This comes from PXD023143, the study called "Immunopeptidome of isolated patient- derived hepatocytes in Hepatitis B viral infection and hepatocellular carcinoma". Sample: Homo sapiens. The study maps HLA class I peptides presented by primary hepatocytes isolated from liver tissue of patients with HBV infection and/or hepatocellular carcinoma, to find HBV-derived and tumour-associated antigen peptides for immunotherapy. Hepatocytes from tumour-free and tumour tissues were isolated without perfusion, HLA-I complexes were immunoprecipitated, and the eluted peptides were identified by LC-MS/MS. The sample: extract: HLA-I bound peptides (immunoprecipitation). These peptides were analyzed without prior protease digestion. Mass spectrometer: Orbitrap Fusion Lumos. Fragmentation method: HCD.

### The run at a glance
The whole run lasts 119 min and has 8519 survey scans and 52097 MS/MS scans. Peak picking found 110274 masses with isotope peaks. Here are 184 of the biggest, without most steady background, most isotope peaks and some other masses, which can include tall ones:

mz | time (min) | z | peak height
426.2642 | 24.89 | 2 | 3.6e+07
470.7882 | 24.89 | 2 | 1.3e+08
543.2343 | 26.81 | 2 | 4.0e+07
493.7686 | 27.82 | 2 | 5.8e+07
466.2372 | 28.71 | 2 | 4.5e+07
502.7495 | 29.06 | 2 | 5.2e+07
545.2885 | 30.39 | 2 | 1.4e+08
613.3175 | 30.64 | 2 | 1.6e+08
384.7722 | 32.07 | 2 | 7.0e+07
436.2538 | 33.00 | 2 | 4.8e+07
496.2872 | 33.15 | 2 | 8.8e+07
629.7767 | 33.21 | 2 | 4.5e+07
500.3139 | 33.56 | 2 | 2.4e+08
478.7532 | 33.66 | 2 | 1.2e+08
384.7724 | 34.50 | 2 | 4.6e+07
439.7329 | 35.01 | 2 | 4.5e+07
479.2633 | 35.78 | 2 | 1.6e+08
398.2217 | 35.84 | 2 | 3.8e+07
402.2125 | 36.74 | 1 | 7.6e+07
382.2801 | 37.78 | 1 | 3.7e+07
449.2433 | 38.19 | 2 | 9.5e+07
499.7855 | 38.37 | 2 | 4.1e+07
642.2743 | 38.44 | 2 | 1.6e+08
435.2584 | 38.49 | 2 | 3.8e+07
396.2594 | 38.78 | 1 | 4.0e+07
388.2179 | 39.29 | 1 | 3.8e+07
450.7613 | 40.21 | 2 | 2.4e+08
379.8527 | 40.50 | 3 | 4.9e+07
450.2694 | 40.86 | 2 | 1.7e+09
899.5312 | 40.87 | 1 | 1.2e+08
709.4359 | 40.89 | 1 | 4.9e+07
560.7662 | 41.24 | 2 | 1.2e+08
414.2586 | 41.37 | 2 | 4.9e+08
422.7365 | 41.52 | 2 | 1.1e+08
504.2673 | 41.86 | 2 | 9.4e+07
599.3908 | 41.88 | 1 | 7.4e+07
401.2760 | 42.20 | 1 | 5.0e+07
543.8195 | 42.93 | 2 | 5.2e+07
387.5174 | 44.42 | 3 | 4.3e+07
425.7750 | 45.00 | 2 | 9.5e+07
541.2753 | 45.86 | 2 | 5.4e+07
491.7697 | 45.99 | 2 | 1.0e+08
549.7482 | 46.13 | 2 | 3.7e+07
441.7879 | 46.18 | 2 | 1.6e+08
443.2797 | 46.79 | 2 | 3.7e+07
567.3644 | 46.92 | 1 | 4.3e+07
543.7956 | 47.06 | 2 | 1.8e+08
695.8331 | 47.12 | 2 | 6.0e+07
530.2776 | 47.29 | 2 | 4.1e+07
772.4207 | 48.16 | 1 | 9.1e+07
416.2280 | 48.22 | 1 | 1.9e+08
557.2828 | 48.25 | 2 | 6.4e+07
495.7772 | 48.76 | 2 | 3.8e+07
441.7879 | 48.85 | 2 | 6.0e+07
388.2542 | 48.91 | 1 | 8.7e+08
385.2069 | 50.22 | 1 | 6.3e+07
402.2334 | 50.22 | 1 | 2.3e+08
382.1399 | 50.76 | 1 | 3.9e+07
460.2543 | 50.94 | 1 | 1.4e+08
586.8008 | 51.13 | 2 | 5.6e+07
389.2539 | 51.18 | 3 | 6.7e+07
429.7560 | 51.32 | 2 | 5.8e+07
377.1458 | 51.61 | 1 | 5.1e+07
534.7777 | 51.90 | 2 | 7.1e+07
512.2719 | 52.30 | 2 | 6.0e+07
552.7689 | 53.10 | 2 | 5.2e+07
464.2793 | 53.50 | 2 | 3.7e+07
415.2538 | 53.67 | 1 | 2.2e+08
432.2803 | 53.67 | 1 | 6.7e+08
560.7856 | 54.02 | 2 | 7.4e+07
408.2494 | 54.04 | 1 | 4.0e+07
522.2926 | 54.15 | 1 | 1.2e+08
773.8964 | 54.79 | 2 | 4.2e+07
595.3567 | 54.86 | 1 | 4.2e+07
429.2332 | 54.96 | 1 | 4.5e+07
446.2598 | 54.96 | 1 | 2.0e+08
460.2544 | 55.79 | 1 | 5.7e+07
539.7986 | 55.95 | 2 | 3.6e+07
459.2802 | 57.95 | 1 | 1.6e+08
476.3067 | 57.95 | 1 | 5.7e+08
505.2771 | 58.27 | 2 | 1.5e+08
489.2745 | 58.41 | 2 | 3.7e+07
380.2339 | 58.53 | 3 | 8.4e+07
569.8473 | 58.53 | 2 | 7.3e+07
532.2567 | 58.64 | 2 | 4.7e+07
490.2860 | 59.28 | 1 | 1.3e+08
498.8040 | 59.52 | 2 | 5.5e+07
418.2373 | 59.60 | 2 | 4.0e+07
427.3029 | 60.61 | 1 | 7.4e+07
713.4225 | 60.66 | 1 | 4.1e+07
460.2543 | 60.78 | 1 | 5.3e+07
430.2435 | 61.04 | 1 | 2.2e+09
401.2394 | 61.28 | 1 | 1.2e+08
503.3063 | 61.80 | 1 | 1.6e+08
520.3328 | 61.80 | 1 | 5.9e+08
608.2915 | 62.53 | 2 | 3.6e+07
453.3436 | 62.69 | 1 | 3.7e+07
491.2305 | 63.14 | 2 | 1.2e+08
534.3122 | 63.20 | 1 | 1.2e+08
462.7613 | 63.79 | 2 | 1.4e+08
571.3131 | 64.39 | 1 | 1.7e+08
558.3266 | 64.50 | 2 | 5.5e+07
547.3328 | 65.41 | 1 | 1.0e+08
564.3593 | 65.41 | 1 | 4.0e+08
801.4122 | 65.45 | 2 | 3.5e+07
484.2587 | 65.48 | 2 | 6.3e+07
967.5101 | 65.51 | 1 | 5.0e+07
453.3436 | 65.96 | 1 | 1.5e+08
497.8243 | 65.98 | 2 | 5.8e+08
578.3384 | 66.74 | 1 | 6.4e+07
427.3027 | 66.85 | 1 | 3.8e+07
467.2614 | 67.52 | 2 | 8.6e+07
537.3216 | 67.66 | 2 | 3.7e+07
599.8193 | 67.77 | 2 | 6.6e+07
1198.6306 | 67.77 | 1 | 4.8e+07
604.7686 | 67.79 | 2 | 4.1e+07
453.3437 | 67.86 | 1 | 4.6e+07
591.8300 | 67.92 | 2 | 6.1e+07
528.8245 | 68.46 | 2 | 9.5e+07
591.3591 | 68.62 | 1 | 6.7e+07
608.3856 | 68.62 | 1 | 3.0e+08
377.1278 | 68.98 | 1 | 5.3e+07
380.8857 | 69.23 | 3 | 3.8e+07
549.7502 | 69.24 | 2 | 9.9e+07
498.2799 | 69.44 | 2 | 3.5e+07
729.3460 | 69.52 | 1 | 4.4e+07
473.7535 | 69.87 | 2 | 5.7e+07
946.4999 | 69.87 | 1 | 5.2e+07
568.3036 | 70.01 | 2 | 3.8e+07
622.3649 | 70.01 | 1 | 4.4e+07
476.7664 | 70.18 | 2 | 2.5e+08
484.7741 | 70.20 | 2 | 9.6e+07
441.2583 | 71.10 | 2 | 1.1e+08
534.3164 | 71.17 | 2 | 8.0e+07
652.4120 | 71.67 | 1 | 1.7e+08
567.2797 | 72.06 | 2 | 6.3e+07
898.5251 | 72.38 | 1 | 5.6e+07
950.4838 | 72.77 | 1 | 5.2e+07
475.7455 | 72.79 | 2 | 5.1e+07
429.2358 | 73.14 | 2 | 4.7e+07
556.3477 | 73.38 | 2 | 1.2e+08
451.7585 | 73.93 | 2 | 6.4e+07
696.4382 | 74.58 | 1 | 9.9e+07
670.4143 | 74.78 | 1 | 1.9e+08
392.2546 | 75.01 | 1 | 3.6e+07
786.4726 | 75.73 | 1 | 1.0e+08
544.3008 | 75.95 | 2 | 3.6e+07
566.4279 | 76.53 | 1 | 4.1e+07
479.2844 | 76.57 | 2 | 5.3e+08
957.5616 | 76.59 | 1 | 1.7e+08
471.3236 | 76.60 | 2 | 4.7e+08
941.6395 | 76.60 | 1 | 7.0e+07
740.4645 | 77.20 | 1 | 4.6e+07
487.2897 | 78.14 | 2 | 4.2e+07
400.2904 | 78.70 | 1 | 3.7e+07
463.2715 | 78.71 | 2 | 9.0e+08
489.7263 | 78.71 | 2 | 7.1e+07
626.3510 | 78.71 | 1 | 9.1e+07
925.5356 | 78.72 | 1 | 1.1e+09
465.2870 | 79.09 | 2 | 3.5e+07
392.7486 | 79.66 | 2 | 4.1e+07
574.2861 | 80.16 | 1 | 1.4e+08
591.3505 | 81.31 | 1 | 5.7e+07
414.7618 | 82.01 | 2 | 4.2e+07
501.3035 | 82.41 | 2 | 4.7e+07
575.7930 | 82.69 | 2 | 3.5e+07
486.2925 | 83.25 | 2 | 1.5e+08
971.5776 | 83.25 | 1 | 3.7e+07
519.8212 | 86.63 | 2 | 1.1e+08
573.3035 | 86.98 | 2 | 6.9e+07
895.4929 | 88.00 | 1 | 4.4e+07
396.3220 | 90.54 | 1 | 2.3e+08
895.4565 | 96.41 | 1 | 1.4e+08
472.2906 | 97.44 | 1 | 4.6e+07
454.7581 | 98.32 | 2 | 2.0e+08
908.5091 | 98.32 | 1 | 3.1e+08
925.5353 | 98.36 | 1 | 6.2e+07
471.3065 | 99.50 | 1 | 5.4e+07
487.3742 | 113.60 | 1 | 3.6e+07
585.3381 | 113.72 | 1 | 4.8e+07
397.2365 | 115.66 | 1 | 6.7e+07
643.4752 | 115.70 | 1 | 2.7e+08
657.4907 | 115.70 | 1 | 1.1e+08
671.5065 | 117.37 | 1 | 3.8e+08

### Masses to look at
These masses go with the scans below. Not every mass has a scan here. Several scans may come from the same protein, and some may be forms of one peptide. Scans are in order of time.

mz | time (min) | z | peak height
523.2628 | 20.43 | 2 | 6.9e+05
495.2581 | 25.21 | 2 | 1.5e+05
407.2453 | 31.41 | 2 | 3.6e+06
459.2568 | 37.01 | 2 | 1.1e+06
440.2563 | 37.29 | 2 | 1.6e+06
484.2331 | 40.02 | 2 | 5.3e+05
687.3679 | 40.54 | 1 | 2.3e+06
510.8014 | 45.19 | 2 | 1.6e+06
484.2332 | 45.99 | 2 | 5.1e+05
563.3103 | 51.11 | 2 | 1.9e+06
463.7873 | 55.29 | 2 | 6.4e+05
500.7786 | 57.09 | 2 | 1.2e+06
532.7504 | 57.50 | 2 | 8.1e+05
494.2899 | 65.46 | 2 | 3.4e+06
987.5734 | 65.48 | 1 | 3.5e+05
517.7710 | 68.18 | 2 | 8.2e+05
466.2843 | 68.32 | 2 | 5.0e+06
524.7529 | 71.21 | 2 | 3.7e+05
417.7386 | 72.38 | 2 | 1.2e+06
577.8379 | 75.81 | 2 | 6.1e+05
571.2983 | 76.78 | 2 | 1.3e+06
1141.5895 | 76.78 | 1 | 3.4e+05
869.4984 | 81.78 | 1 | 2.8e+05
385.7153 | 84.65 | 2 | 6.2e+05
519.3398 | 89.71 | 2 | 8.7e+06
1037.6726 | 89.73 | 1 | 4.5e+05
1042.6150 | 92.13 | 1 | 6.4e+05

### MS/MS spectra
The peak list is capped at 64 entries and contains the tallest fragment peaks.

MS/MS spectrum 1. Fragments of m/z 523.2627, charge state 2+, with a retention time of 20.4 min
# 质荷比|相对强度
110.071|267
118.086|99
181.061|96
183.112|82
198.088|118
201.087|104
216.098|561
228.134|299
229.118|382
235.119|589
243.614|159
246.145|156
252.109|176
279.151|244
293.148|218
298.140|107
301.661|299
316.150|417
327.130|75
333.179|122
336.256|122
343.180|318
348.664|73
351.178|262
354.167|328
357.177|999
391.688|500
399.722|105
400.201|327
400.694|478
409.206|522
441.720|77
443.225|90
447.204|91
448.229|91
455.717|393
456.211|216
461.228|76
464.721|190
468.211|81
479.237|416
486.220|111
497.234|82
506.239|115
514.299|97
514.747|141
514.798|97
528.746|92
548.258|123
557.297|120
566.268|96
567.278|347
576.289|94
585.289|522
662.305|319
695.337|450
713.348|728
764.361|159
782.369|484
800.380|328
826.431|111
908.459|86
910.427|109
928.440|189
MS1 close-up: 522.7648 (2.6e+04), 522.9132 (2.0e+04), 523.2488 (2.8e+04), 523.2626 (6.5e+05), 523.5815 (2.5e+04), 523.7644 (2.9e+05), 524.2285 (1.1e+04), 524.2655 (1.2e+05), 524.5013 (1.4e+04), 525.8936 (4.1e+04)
Candidate: HPHNVQSQV (confident)
Assignments:
110.071: Imm-H
118.086: y1
198.088: int QS-H2O
216.098: int QS
228.134: y2-H2O
229.118: y2-NH3
235.119: b2
243.614: b4++
246.145: y2
252.109: int HN
293.148: b5++
316.150: y3-NH3
333.179: y3
348.664: b6-NH3++
351.178: int HNV
354.167: b3-H2O
357.177: b6++
391.688: b7-H2O++
400.694: b7++
443.225: y4-H2O
448.229: int PHNV
455.717: b8-H2O++
456.211: b8-NH3++
464.721: b8++
468.211: b4-H2O
479.237: int HNVQ
486.220: b4
514.747: precursor-NH3++
557.297: a5
567.278: b5-H2O
576.289: int PHNVQ
585.289: b5
695.337: b6-H2O
713.348: b6
782.369: b7-H2O
800.380: b7
908.459: y8
910.427: b8-H2O
928.440: b8

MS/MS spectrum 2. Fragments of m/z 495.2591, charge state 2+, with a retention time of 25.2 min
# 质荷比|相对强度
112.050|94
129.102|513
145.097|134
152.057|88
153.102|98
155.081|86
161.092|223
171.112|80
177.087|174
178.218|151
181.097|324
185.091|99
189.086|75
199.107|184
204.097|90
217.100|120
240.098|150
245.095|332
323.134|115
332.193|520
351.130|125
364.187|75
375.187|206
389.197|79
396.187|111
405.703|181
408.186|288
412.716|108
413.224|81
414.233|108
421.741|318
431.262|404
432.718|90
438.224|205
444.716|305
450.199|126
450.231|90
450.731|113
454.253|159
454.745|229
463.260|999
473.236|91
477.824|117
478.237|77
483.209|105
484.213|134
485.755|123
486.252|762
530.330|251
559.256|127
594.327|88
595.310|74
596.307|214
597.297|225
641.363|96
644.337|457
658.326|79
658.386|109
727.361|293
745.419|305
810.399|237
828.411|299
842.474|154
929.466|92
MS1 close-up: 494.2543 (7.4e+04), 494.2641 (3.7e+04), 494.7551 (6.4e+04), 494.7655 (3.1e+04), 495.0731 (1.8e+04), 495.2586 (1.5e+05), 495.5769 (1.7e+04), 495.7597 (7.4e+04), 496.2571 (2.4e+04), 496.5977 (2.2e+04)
Candidate: M(+15.99)PSQVVKGGA (confident)
Assignments:
181.097: b2-CH4SO
204.097: y3
217.100: a2
245.095: b2
332.193: y4
396.187: b4-CH4SO
414.233: y5-NH3
421.741: y9++
431.262: y5
450.731: b9++
463.260: precursor-CH4SO++
486.252: precursor-H2O++
530.330: y6
559.256: b5
594.327: b6-CH4SO
641.363: y7-NH3
658.326: b6
658.386: y7
745.419: y8
842.474: y9

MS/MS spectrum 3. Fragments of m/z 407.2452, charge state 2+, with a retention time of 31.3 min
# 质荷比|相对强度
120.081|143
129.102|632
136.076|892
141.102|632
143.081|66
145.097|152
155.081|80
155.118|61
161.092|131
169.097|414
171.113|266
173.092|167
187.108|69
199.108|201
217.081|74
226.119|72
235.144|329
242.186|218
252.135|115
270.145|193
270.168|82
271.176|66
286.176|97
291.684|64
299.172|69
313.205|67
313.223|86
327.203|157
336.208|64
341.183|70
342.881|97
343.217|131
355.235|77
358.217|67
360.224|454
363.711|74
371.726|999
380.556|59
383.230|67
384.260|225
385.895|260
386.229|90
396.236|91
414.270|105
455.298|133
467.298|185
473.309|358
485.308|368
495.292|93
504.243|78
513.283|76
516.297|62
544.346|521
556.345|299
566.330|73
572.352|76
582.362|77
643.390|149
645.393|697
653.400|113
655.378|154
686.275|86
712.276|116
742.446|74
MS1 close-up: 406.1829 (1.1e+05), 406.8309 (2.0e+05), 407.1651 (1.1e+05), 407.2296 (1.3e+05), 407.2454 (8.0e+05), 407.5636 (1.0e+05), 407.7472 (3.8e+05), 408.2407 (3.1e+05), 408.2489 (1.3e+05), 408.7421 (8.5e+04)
Candidate: APTAIKAAA (confident)
Assignments:
141.102: a2
143.081: y2-H2O
145.097: int TA-CO
155.081: int TA-H2O
161.092: y2
169.097: b2
171.113: int PT-CO
173.092: int TA
199.108: int PT
242.186: int IK
252.135: b3-H2O
270.145: b3
271.176: int KAA
286.176: int TAI
291.684: b6++
313.223: int AIK
327.203: b7++
341.183: b4
360.224: y4
371.726: y8++
383.230: int PTAI
384.260: int AIKA
414.270: int TAIK
473.309: y5
544.346: y6
582.362: b6
645.393: y7
653.400: b7
742.446: y8

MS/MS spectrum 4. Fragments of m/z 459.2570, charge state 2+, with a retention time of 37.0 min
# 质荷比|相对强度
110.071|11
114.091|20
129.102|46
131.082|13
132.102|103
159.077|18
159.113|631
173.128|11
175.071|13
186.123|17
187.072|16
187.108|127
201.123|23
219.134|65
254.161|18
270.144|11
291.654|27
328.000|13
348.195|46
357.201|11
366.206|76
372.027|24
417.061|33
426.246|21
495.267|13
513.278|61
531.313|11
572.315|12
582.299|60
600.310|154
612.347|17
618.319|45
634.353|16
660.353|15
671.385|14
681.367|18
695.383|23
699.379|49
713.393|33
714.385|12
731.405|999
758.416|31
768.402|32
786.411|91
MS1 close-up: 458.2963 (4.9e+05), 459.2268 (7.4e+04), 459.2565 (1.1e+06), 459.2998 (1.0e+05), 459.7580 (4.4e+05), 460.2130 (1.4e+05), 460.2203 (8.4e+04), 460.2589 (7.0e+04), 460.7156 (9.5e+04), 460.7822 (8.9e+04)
Candidate: SVPRATSSL (confident)
Assignments:
114.091: y1-H2O
132.102: y1
159.113: a2
175.071: int SS
187.108: b2
201.123: y2-H2O
219.134: y2
254.161: int PR
357.201: y7-H2O++
366.206: y7++
426.246: int PRAT
513.278: int PRATS
600.310: int PRATSS
612.347: b6
634.353: y6
671.385: a7
681.367: b7-H2O
699.379: b7
713.393: y7-H2O
714.385: y7-NH3
731.405: y7
758.416: a8
768.402: b8-H2O
786.411: b8

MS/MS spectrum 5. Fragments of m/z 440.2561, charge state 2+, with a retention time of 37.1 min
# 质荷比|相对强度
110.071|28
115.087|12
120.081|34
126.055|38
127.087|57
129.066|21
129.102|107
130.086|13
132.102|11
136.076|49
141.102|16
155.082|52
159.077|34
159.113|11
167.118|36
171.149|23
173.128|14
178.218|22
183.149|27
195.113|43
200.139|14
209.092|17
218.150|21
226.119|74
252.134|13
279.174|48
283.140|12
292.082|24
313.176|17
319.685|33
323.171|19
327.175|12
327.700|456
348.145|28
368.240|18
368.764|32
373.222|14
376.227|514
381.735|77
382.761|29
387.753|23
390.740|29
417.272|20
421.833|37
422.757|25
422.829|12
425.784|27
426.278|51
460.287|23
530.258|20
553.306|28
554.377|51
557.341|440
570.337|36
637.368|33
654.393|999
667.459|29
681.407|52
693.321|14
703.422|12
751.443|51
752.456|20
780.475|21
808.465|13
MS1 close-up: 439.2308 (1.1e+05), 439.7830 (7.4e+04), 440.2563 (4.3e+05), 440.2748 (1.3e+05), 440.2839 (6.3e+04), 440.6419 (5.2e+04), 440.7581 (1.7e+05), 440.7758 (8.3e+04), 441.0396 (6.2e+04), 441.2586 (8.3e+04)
Candidate: AGPPPTRAL (confident)
Assignments:
127.087: int GP-CO
129.066: b2
132.102: y1
155.082: int GP
167.118: int PP-CO
195.113: int PP
226.119: b3
252.134: int GPP
279.174: y5++
323.171: b4
327.700: y6++
376.227: y7++
460.287: y4
557.341: y5
637.368: y6-NH3
654.393: y6
751.443: y7
808.465: y8

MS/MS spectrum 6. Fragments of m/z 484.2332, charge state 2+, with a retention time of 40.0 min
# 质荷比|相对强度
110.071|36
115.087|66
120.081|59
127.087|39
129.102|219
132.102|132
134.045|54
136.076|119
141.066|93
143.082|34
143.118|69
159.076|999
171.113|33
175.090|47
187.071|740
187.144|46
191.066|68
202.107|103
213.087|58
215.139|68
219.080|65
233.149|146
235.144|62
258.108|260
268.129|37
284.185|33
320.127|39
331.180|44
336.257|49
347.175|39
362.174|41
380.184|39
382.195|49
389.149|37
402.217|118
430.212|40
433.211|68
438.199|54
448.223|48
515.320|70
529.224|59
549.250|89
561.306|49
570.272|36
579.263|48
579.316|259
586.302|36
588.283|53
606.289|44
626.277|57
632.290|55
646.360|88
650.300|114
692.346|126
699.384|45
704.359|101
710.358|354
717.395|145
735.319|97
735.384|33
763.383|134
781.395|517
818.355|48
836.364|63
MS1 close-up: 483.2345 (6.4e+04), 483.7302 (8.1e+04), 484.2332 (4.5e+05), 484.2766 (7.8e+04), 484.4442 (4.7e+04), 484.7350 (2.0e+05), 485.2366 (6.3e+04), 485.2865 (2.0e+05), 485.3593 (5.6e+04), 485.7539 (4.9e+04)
Candidate: DAAMKAM(+15.99)TI (confident)
Assignments:
115.087: int AA-CO
132.102: y1
143.082: int AA
159.076: a2
187.071: b2
215.139: y2-H2O
219.080: int AM(+15.99)
233.149: y2
258.108: b3
320.127: int AM(+15.99)T
331.180: int AMK
347.175: int KAM(+15.99)
362.174: y3-H2O
380.184: y3
382.195: y7-H2O++
389.149: b4
402.217: int AAMK
433.211: y4-H2O
448.223: int KAM(+15.99)T
515.320: y5-CH4SO
561.306: y5-H2O
570.272: b6-H2O
579.316: y5
588.283: b6
646.360: y6-CH4SO
692.346: y6-H2O
710.358: y6
717.395: y7-CH4SO
735.319: b7
763.383: y7-H2O
781.395: y7
818.355: b8-H2O
836.364: b8

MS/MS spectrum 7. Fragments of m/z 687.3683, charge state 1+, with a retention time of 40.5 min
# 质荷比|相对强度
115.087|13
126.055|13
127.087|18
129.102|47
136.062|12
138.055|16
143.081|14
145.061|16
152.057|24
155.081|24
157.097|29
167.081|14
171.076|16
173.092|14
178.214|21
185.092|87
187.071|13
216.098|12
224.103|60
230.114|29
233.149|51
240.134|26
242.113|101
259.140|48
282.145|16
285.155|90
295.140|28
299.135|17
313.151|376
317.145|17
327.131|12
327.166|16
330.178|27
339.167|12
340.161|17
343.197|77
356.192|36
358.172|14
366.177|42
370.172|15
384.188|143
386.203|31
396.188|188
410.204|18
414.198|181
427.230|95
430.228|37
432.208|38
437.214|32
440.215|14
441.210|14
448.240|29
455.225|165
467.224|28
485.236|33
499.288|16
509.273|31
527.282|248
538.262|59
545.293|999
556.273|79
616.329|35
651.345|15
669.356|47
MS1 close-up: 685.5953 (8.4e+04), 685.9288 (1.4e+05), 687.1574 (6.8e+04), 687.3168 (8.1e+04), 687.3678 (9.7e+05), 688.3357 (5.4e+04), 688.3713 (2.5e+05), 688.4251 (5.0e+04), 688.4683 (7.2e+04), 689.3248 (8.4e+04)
Candidate: AAPSGATL (confident)
Assignments:
115.087: a2
143.081: b2
145.061: int SG
155.081: int AT-H2O
157.097: int PS-CO
167.081: int PS-H2O
173.092: int AT
185.092: int PS
216.098: int SGA
224.103: int PSG-H2O
230.114: int GAT
233.149: y2
240.134: b3
242.113: int PSG
313.151: int APSG
317.145: int SGAT
327.166: b4
343.197: y4-H2O
356.192: a5
366.177: b5-H2O
384.188: b5
414.198: int PSGAT
427.230: a6
430.228: y5-H2O
437.214: b6-H2O
448.240: y5
455.225: b6
527.282: y6-H2O
538.262: b7-H2O
545.293: y6
556.273: b7
616.329: y7
669.356: precursor-H2O

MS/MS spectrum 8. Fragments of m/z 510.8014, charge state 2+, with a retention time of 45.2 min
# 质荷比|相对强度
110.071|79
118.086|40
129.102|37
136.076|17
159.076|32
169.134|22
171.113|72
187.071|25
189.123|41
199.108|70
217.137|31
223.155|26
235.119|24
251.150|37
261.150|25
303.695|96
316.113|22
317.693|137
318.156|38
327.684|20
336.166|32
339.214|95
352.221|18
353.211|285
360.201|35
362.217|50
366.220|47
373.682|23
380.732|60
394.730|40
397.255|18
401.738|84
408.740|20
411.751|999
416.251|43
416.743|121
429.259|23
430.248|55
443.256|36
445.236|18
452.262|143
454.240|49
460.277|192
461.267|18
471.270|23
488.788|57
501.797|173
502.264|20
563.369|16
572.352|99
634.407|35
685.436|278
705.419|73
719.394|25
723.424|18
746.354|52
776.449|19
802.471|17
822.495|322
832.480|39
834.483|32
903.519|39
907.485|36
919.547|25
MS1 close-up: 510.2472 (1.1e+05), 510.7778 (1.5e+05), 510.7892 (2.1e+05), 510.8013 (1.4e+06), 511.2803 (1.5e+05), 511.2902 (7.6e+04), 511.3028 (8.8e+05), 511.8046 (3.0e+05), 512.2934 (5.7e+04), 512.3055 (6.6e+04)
Candidate: TPHLRNLAV (confident)
Assignments:
110.071: Imm-H
118.086: y1
171.113: a2
189.123: y2
199.108: b2
223.155: int HL-CO
235.119: int PH
251.150: int HL
318.156: b3-H2O
336.166: b3
360.201: b6++
411.751: y7++
416.251: y4
416.743: b7++
443.256: b8-H2O++
452.262: b8++
460.277: y8++
501.797: precursor-H2O++
572.352: y5
685.436: y6
719.394: b6
822.495: y7
832.480: b7
903.519: b8
919.547: y8

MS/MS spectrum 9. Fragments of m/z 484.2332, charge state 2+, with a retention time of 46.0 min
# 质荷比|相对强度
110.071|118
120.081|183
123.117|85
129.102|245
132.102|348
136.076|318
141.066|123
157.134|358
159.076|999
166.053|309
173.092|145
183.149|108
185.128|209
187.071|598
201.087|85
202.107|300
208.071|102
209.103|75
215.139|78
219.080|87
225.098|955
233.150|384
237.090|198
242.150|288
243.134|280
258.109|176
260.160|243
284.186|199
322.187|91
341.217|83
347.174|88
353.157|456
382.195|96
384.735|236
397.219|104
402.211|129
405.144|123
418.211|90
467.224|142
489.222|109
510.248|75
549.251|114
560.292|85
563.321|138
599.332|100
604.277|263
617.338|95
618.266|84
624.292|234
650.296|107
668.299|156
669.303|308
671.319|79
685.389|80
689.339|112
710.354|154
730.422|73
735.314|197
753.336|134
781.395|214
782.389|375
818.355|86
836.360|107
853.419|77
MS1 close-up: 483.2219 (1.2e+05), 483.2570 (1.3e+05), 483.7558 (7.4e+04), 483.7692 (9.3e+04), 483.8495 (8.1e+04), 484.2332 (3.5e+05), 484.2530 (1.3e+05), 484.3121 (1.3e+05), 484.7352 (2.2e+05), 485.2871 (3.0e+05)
Same precursor as scan 6, but 6 min later. A modification may sit on another residue here, which would move the fragments between the two sites. The peaks in common include that scan's b2, b3, b7, b8, y1, y2, y6 and y7.
Candidate: DAAM(+15.99)KAMTI (confident)
Assignments:
132.102: y1
159.076: a2
187.071: b2
215.139: y2-H2O
233.150: y2
258.109: b3
347.174: int AM(+15.99)K
382.195: y7-H2O++
405.144: b4
418.211: int AAM(+15.99)K
563.321: y5
604.277: b6
671.319: b7-CH4SO
710.354: y6
735.314: b7
781.395: y7
818.355: b8-H2O
836.360: b8

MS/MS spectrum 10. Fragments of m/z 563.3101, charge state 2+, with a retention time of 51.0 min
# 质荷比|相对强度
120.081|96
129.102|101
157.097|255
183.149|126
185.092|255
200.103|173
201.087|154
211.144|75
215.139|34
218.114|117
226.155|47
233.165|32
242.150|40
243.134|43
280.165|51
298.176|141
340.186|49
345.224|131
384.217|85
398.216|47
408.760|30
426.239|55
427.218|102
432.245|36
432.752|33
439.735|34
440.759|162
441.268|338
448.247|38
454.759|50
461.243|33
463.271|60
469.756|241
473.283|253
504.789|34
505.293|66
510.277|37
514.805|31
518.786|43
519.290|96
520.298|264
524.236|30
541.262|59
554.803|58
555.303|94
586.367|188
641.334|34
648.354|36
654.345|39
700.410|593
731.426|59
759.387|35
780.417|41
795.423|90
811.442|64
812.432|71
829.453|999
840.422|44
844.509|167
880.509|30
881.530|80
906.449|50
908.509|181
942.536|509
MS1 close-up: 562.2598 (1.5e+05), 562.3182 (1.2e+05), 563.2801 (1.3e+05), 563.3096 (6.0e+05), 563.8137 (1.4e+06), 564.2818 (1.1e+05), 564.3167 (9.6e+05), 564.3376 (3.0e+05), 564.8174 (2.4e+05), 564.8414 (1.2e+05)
Candidate: KPKM(+15.99)FFIQA (fairly confident)
Assignments:
120.081: Imm-F
200.103: y2-H2O
201.087: y2-NH3
218.114: y2
226.155: b2
398.216: b6++
454.759: b7++
461.243: y4-NH3
510.277: b8-NH3++
518.786: b8++
648.354: b5
731.426: b6-CH4SO
795.423: b6
844.509: b7-CH4SO
880.509: a7
908.509: b7
Likely also present: SPIENIQRVA (2+), giving b2 185.092, b3 298.176, y3 345.224, b4 427.218, y4 473.283, b5 541.262, y5 586.367, b6 654.345, y6 700.410, y7 829.453, y8 942.536

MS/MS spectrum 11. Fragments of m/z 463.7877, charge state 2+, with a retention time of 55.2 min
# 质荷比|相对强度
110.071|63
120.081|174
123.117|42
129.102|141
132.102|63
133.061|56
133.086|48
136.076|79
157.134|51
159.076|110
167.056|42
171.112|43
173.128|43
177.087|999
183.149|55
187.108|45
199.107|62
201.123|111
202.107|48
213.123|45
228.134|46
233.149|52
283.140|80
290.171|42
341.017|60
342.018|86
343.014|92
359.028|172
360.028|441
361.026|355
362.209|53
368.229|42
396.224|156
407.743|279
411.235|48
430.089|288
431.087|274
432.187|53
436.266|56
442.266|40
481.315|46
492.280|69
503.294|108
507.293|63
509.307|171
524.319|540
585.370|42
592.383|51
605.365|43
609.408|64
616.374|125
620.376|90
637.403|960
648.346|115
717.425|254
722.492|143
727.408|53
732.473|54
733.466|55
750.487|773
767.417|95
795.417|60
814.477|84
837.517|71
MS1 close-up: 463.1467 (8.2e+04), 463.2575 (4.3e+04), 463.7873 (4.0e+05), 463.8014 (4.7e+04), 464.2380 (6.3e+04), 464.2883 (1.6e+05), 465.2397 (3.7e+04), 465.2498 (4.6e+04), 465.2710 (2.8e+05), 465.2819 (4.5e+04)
Candidate: KPANLLISA (confident)
Assignments:
159.076: y2-H2O
173.128: int IS-CO
177.087: y2
201.123: int IS
228.134: int NL
283.140: int PAN
290.171: y3
396.224: int PANL
411.235: b4
507.293: b5-NH3
509.307: int PANLL
524.319: b5
609.408: a6
620.376: b6-NH3
637.403: b6
722.492: a7
732.473: b7-H2O
733.466: b7-NH3
750.487: b7
837.517: b8

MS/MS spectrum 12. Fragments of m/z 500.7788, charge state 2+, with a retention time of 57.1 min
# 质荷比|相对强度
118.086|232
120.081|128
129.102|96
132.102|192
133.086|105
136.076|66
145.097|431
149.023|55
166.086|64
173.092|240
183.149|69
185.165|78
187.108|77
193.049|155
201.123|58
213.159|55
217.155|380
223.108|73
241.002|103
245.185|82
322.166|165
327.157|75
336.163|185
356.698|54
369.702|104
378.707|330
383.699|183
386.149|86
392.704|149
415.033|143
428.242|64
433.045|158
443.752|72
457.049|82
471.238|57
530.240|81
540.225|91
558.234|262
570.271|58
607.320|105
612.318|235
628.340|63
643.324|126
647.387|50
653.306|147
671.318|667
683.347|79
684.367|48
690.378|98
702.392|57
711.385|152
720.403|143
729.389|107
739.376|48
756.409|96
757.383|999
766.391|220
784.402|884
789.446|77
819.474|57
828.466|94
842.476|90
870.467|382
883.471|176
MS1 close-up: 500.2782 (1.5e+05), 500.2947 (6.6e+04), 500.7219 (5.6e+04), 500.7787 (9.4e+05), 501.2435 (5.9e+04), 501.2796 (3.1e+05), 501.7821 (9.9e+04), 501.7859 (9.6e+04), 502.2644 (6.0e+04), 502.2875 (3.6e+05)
Candidate: TATM(+15.99)HILVV (confident)
Assignments:
118.086: y1
145.097: a2
173.092: b2
185.165: int LV-CO
213.159: int LV
217.155: y2
327.157: b6-H2O++
336.163: b6++
383.699: b7-H2O++
386.149: int TM(+15.99)H
392.704: b7++
530.240: a5
540.225: b5-H2O
558.234: b5
607.320: b6-CH4SO
643.324: a6
653.306: b6-H2O
671.318: b6
720.403: b7-CH4SO
756.409: a7
766.391: b7-H2O
784.402: b7
819.474: b8-CH4SO
828.466: y7
883.471: b8

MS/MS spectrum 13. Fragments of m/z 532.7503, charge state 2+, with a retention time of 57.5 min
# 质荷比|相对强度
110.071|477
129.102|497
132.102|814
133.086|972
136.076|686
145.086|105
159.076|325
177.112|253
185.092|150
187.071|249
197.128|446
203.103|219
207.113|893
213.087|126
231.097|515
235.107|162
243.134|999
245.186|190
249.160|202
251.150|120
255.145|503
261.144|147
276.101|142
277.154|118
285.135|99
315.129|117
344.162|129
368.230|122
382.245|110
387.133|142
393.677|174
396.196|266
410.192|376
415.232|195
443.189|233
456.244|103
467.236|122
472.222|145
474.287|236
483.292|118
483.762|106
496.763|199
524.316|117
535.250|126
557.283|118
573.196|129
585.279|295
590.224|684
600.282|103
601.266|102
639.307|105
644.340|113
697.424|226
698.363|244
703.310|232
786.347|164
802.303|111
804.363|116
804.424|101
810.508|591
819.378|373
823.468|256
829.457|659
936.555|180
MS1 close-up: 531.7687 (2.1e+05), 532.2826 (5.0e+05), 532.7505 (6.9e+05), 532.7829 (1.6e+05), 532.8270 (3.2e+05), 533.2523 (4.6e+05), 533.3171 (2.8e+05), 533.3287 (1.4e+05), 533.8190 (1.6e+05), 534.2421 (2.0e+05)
Candidate: DAQQM(+15.99)ITEI (confident)
Assignments:
132.102: y1
159.076: a2
187.071: b2
243.134: y2-H2O
261.144: y2
315.129: b3
443.189: b4
573.196: b5-NH3
590.224: b5
639.307: b6-CH4SO
703.310: b6
786.347: b7-H2O
804.363: b7
Likely also present: AYGKDFHLI (2+), giving b2 235.107, y2 245.186, y3 382.245, b5 535.250, y5 644.340, b7 819.378, y7 829.457

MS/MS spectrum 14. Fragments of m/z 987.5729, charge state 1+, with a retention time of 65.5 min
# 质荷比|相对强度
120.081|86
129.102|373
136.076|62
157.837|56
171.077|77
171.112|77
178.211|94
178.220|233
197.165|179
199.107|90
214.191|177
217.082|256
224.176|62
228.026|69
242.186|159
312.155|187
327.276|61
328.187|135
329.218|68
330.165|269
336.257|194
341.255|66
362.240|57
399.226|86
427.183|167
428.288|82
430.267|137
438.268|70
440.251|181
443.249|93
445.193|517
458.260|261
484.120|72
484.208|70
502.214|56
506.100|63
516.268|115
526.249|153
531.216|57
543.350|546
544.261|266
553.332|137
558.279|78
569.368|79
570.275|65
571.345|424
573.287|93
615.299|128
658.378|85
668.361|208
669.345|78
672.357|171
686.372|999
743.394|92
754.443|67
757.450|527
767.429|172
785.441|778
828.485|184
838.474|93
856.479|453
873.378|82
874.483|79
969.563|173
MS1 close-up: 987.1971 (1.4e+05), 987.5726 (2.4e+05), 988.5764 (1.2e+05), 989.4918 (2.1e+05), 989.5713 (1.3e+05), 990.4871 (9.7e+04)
Candidate: KLSEIDVAL (confident)
Assignments:
214.191: a2
242.186: b2
312.155: int LSE-H2O
328.187: int IDV
329.218: b3
330.165: int LSE
399.226: y4-H2O
430.267: a4
440.251: b4-H2O
443.249: int LSEI
445.193: int SEID
458.260: b4
543.350: a5
553.332: b5-H2O
571.345: b5
658.378: a6
668.361: b6-H2O
669.345: b6-NH3
686.372: b6
757.450: a7
767.429: b7-H2O
785.441: b7
828.485: a8
838.474: b8-H2O
856.479: b8
969.563: precursor-H2O

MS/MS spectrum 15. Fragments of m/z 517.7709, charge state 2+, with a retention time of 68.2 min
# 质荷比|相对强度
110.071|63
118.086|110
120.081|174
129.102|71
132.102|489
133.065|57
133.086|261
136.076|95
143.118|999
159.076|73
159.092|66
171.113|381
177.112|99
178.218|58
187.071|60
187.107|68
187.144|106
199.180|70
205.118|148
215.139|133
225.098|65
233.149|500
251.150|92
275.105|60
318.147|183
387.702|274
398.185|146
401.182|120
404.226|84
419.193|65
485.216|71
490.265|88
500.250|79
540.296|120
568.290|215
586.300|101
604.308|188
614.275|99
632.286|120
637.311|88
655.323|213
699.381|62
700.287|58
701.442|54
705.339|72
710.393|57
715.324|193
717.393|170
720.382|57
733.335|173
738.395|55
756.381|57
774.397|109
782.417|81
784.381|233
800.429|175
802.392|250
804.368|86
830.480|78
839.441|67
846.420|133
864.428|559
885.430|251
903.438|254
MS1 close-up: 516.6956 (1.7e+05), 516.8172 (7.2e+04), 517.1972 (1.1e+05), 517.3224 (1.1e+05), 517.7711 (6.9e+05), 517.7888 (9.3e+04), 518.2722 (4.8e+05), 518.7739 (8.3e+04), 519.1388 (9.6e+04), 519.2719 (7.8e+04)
Candidate: AVM(+15.99)LHSFTL (confident)
Assignments:
110.071: Imm-H
120.081: Imm-F
132.102: y1
143.118: a2
171.113: b2
215.139: y2-H2O
225.098: int HS
233.149: y2
251.150: int LH
318.147: b3
398.185: int M(+15.99)LH
485.216: int M(+15.99)LHS
540.296: a5
568.290: b5
586.300: y5-H2O
604.308: y5
637.311: b6-H2O
655.323: b6
699.381: y6-H2O
717.393: y6
738.395: b7-CH4SO
774.397: a7
784.381: b7-H2O
800.429: y7-CH4SO
802.392: b7
839.441: b8-CH4SO
846.420: y7-H2O
864.428: y7
885.430: b8-H2O
903.438: b8

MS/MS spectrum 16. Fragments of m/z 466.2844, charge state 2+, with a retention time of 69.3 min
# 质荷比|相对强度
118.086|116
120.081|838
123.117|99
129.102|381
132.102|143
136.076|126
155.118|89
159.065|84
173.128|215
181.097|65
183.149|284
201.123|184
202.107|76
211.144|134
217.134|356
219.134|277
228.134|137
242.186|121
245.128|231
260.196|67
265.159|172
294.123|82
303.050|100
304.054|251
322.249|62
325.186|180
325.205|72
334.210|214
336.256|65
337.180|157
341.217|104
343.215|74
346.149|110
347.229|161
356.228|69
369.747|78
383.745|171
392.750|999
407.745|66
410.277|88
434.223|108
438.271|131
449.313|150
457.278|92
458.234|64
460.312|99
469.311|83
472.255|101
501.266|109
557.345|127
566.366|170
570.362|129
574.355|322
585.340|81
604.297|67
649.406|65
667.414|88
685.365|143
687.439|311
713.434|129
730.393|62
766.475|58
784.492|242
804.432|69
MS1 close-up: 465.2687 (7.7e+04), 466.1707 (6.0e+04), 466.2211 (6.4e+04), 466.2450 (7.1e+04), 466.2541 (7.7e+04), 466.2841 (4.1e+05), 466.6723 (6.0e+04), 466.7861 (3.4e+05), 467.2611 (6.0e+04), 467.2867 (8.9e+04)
Candidate: FPLNLKTV (confident)
Assignments:
118.086: y1
120.081: Imm-F
183.149: int PL-CO
201.123: y2-H2O
211.144: int PL
217.134: a2
219.134: y2
228.134: int LN
242.186: int LK
245.128: b2
325.186: int PLN
341.217: int LNL
347.229: y3
356.228: int NLK
383.745: y7-H2O++
392.750: y7++
407.745: b7++
438.271: int PLNL
457.278: precursor-H2O++
460.312: y4
469.311: int LNLK
472.255: b4
557.345: a5
566.366: int PLNLK
574.355: y5
585.340: b5
667.414: int PLNLKT
687.439: y6
713.434: b6
766.475: y7-H2O
784.492: y7

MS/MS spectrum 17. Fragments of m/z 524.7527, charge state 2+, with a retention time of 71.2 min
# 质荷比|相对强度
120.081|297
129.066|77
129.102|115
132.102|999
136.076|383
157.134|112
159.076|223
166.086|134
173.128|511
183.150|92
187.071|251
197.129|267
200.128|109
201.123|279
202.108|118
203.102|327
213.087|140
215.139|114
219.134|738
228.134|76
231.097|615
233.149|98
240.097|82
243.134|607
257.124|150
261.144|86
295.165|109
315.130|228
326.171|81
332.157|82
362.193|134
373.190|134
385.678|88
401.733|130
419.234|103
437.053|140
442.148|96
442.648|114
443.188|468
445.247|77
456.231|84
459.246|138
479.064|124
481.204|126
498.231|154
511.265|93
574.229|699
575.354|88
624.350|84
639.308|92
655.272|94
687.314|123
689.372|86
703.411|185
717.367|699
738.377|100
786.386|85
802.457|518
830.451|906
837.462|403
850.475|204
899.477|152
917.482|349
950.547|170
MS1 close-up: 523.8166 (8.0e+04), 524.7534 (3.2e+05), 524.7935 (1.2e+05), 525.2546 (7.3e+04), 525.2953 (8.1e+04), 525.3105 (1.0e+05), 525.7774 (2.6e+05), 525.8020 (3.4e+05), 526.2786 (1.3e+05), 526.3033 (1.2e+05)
Against scan 13, the neutral mass is about 16.00 Da lighter. Recurring here: that scan's b2, b3, b4, y1 and y2. Moved by the same mass: that scan's b5 to 574.229, b6 to 687.314.
Candidate: DAQQMITEI (confident)
Assignments:
132.102: y1
159.076: a2
187.071: b2
243.134: y2-H2O
261.144: y2
315.130: b3
362.193: y3
373.190: int QMI
443.188: b4
574.229: b5
687.314: b6

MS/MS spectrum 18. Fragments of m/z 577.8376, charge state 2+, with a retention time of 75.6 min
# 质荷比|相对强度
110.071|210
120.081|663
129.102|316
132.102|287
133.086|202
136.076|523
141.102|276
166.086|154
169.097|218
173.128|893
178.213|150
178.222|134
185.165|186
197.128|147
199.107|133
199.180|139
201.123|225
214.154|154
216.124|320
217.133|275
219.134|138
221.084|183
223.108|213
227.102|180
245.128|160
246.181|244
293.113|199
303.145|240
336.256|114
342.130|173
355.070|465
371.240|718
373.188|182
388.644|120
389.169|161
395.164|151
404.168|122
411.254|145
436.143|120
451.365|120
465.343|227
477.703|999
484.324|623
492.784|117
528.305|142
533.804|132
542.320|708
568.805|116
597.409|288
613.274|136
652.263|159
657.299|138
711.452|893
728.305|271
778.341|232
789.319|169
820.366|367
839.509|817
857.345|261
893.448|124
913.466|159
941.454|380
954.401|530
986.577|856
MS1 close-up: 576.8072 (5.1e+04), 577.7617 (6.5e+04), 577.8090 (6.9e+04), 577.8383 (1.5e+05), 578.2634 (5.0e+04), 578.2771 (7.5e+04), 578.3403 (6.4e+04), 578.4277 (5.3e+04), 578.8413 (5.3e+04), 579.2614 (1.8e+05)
Candidate: APFQNILPRV (confident)
Assignments:
120.081: Imm-F
141.102: a2
169.097: b2
371.240: y3
373.188: int PFQ
484.324: y4
533.804: y9-NH3++
542.320: y9++
597.409: y5
711.452: y6
839.509: y7
986.577: y8

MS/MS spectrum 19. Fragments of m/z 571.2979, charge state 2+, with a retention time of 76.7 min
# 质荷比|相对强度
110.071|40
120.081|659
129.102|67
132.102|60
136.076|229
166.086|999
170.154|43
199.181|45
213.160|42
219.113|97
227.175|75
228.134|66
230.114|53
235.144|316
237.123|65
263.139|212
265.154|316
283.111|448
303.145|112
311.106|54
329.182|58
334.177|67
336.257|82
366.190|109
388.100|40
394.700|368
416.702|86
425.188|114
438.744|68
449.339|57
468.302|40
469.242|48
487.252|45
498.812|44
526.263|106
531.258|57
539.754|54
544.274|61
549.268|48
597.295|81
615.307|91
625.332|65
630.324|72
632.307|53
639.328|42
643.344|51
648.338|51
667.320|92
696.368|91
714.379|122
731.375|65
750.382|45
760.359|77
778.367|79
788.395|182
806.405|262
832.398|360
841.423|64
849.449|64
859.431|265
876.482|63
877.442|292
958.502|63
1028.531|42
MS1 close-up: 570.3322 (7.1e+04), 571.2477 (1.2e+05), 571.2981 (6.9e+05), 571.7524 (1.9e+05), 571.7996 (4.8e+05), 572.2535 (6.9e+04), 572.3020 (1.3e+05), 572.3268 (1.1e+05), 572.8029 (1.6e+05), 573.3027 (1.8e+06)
Candidate: VYAGGSLTGAVF (confident)
Assignments:
120.081: Imm-F
136.076: Imm-Y
166.086: y1
228.134: int GAV
230.114: int TGA
235.144: a2
263.139: b2
265.154: y2
329.182: int TGAV
334.177: b3
630.324: b7-H2O
648.338: b7
731.375: b8-H2O
788.395: b9-H2O
806.405: b9
849.449: a10
859.431: b10-H2O
877.442: b10
958.502: b11-H2O

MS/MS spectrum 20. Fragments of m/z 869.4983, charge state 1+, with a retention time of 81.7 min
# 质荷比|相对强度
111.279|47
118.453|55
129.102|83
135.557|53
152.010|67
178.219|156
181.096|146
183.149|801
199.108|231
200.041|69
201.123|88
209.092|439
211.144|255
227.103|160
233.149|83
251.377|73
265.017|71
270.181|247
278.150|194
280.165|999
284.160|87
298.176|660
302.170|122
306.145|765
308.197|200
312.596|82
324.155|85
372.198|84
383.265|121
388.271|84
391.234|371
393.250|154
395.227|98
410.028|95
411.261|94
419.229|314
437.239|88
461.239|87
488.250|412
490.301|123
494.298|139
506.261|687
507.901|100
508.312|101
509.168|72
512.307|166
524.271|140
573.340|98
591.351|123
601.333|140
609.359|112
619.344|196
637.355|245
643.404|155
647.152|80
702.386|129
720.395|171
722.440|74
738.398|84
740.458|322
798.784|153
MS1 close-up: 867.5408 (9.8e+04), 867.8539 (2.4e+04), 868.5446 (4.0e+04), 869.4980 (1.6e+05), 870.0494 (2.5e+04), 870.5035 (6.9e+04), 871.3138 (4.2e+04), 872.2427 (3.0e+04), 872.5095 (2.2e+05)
Candidate: EPPLSLTI (fairly confident)
Assignments:
199.108: a2
227.103: b2
233.149: y2
280.165: int PLS-H2O
284.160: int SLT-H2O
298.176: int PLS
302.170: int SLT
308.197: int PPL
324.155: b3
395.227: int PPLS
411.261: int PLSL
419.229: b4-H2O
437.239: b4
506.261: b5-H2O
508.312: int PPLSL
512.307: int PLSLT
524.271: b5
609.359: a6
619.344: b6-H2O
637.355: b6
643.404: y6
720.395: b7-H2O
722.440: y7-H2O
738.398: b7
740.458: y7

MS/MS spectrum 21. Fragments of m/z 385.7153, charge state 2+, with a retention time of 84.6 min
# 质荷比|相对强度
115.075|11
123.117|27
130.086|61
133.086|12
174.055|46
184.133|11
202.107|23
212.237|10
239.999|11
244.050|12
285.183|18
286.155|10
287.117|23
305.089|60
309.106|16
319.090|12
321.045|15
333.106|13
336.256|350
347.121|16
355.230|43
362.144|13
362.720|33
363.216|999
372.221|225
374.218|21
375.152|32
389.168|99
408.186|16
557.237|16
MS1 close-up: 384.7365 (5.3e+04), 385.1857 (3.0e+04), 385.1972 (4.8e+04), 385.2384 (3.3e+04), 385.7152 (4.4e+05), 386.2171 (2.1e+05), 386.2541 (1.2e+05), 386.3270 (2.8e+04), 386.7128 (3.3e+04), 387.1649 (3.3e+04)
Candidate: none found

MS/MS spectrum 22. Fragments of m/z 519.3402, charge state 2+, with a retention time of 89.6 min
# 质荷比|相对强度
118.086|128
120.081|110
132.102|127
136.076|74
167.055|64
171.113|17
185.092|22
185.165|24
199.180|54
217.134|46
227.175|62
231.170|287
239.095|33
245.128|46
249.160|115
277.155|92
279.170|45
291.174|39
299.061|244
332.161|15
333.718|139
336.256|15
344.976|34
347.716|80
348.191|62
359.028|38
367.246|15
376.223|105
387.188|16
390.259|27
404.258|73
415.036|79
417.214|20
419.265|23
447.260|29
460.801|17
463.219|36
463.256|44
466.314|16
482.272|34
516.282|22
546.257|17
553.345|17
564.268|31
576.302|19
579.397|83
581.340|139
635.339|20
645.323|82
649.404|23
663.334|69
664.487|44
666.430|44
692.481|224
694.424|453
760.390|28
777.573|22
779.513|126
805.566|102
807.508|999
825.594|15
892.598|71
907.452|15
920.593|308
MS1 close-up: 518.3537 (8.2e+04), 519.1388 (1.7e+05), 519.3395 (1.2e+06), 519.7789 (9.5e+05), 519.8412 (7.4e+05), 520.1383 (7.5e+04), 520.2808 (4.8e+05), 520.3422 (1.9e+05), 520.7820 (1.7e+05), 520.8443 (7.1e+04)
Candidate: DPLRVIILV (confident)
Assignments:
118.086: y1
185.092: a2
199.180: int II-CO
227.175: int II
231.170: y2
291.174: b5++
347.716: b6++
367.246: int PLR
404.258: b7++
460.801: b8++
466.314: int PLRV
482.272: b4
553.345: a5
579.397: int PLRVI
581.340: b5
666.430: a6
692.481: int PLRVII
694.424: b6
779.513: a7
807.508: b7
825.594: y7
892.598: a8
920.593: b8

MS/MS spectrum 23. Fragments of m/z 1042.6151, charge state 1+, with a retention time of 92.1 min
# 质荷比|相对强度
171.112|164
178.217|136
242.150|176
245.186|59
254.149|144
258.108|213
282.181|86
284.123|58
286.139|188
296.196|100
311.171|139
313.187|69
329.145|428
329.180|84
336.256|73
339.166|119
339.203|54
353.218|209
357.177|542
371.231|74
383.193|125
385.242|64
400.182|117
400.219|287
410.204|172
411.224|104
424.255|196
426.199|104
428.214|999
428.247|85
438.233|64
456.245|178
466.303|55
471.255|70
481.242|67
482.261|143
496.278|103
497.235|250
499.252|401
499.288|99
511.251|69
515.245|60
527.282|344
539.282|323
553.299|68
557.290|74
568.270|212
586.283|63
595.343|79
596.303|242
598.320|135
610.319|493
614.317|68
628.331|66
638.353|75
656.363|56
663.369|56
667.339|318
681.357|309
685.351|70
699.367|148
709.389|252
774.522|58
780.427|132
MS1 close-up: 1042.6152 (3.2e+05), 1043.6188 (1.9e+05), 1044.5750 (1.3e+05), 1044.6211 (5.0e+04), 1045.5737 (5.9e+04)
Candidate: VAADAVASLLI (leaning); alternatively AADAVASLLIV (doubtful)
Assignments (first sequence):
171.112: b2
242.150: b3
245.186: y2
258.108: int AAD
286.139: int DAV
329.145: int AADA
329.180: a4
357.177: b4
371.231: int VASL
385.242: int ASLL
400.219: a5
410.204: b5-H2O
428.214: b5
499.288: a6
527.282: b6
598.320: b7
667.339: b8-H2O
685.351: b8
780.427: b9-H2O

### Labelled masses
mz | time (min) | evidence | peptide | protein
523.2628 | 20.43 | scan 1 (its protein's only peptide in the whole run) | HPHNVQSQV | CRADD (rests on one peptide)
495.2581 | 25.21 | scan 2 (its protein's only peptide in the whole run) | M(+15.99)PSQVVKGGA | EHD1 (rests on one peptide)
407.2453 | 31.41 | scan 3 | APTAIKAAA | COPB1
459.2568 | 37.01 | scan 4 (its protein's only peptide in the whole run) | SVPRATSSL | KIF26A (rests on one peptide)
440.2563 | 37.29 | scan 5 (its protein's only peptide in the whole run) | AGPPPTRAL | AJUBA (rests on one peptide)
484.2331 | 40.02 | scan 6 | DAAMKAM(+15.99)TI | ADAR
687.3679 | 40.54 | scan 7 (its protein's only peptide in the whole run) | AAPSGATL | MED25 (rests on one peptide)
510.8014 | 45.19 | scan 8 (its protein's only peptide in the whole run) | TPHLRNLAV | PSMG4 (rests on one peptide)
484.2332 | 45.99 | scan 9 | DAAM(+15.99)KAMTI | ADAR
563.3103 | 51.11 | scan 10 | KPKM(+15.99)FFIQA | CASP2
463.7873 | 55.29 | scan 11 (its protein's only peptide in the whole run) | KPANLLISA | CDK20 (rests on one peptide)
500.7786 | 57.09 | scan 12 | TATM(+15.99)HILVV | INTS1
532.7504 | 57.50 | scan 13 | DAQQM(+15.99)ITEI | SHE
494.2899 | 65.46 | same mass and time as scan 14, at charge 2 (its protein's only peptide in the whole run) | KLSEIDVAL | EFHD1 (rests on one peptide)
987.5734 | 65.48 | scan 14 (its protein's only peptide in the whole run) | KLSEIDVAL | EFHD1 (rests on one peptide)
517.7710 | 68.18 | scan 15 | AVM(+15.99)LHSFTL | PRPF19
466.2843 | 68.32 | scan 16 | FPLNLKTV | SHE
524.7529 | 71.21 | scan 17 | DAQQMITEI | SHE
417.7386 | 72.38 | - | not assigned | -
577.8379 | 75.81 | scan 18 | APFQNILPRV | CYFIP1 (or a close relative)
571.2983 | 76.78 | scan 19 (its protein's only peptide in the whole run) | VYAGGSLTGAVF | AQP11 (rests on one peptide)
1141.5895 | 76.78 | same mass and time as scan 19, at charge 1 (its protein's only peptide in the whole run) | VYAGGSLTGAVF | AQP11 (rests on one peptide)
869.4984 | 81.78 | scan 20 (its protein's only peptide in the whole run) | EPPLSLTI | ILF3 (rests on one peptide)
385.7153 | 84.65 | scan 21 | not assigned | -
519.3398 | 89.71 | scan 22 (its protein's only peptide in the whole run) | DPLRVIILV | APH1A (rests on one peptide)
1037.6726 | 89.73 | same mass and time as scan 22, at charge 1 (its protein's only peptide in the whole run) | DPLRVIILV | APH1A (rests on one peptide)
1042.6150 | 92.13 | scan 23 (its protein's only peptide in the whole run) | VAADAVASLLI (uncertain) | HCST, if the peptide is right (rests on one peptide)

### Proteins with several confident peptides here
- Scans 13, 16 and 17: 2 peptides of SH2 domain-containing adapter protein E (SHE, Q5VZ18). These scans cover residues 45-52 and 233-241 of its 495 residues.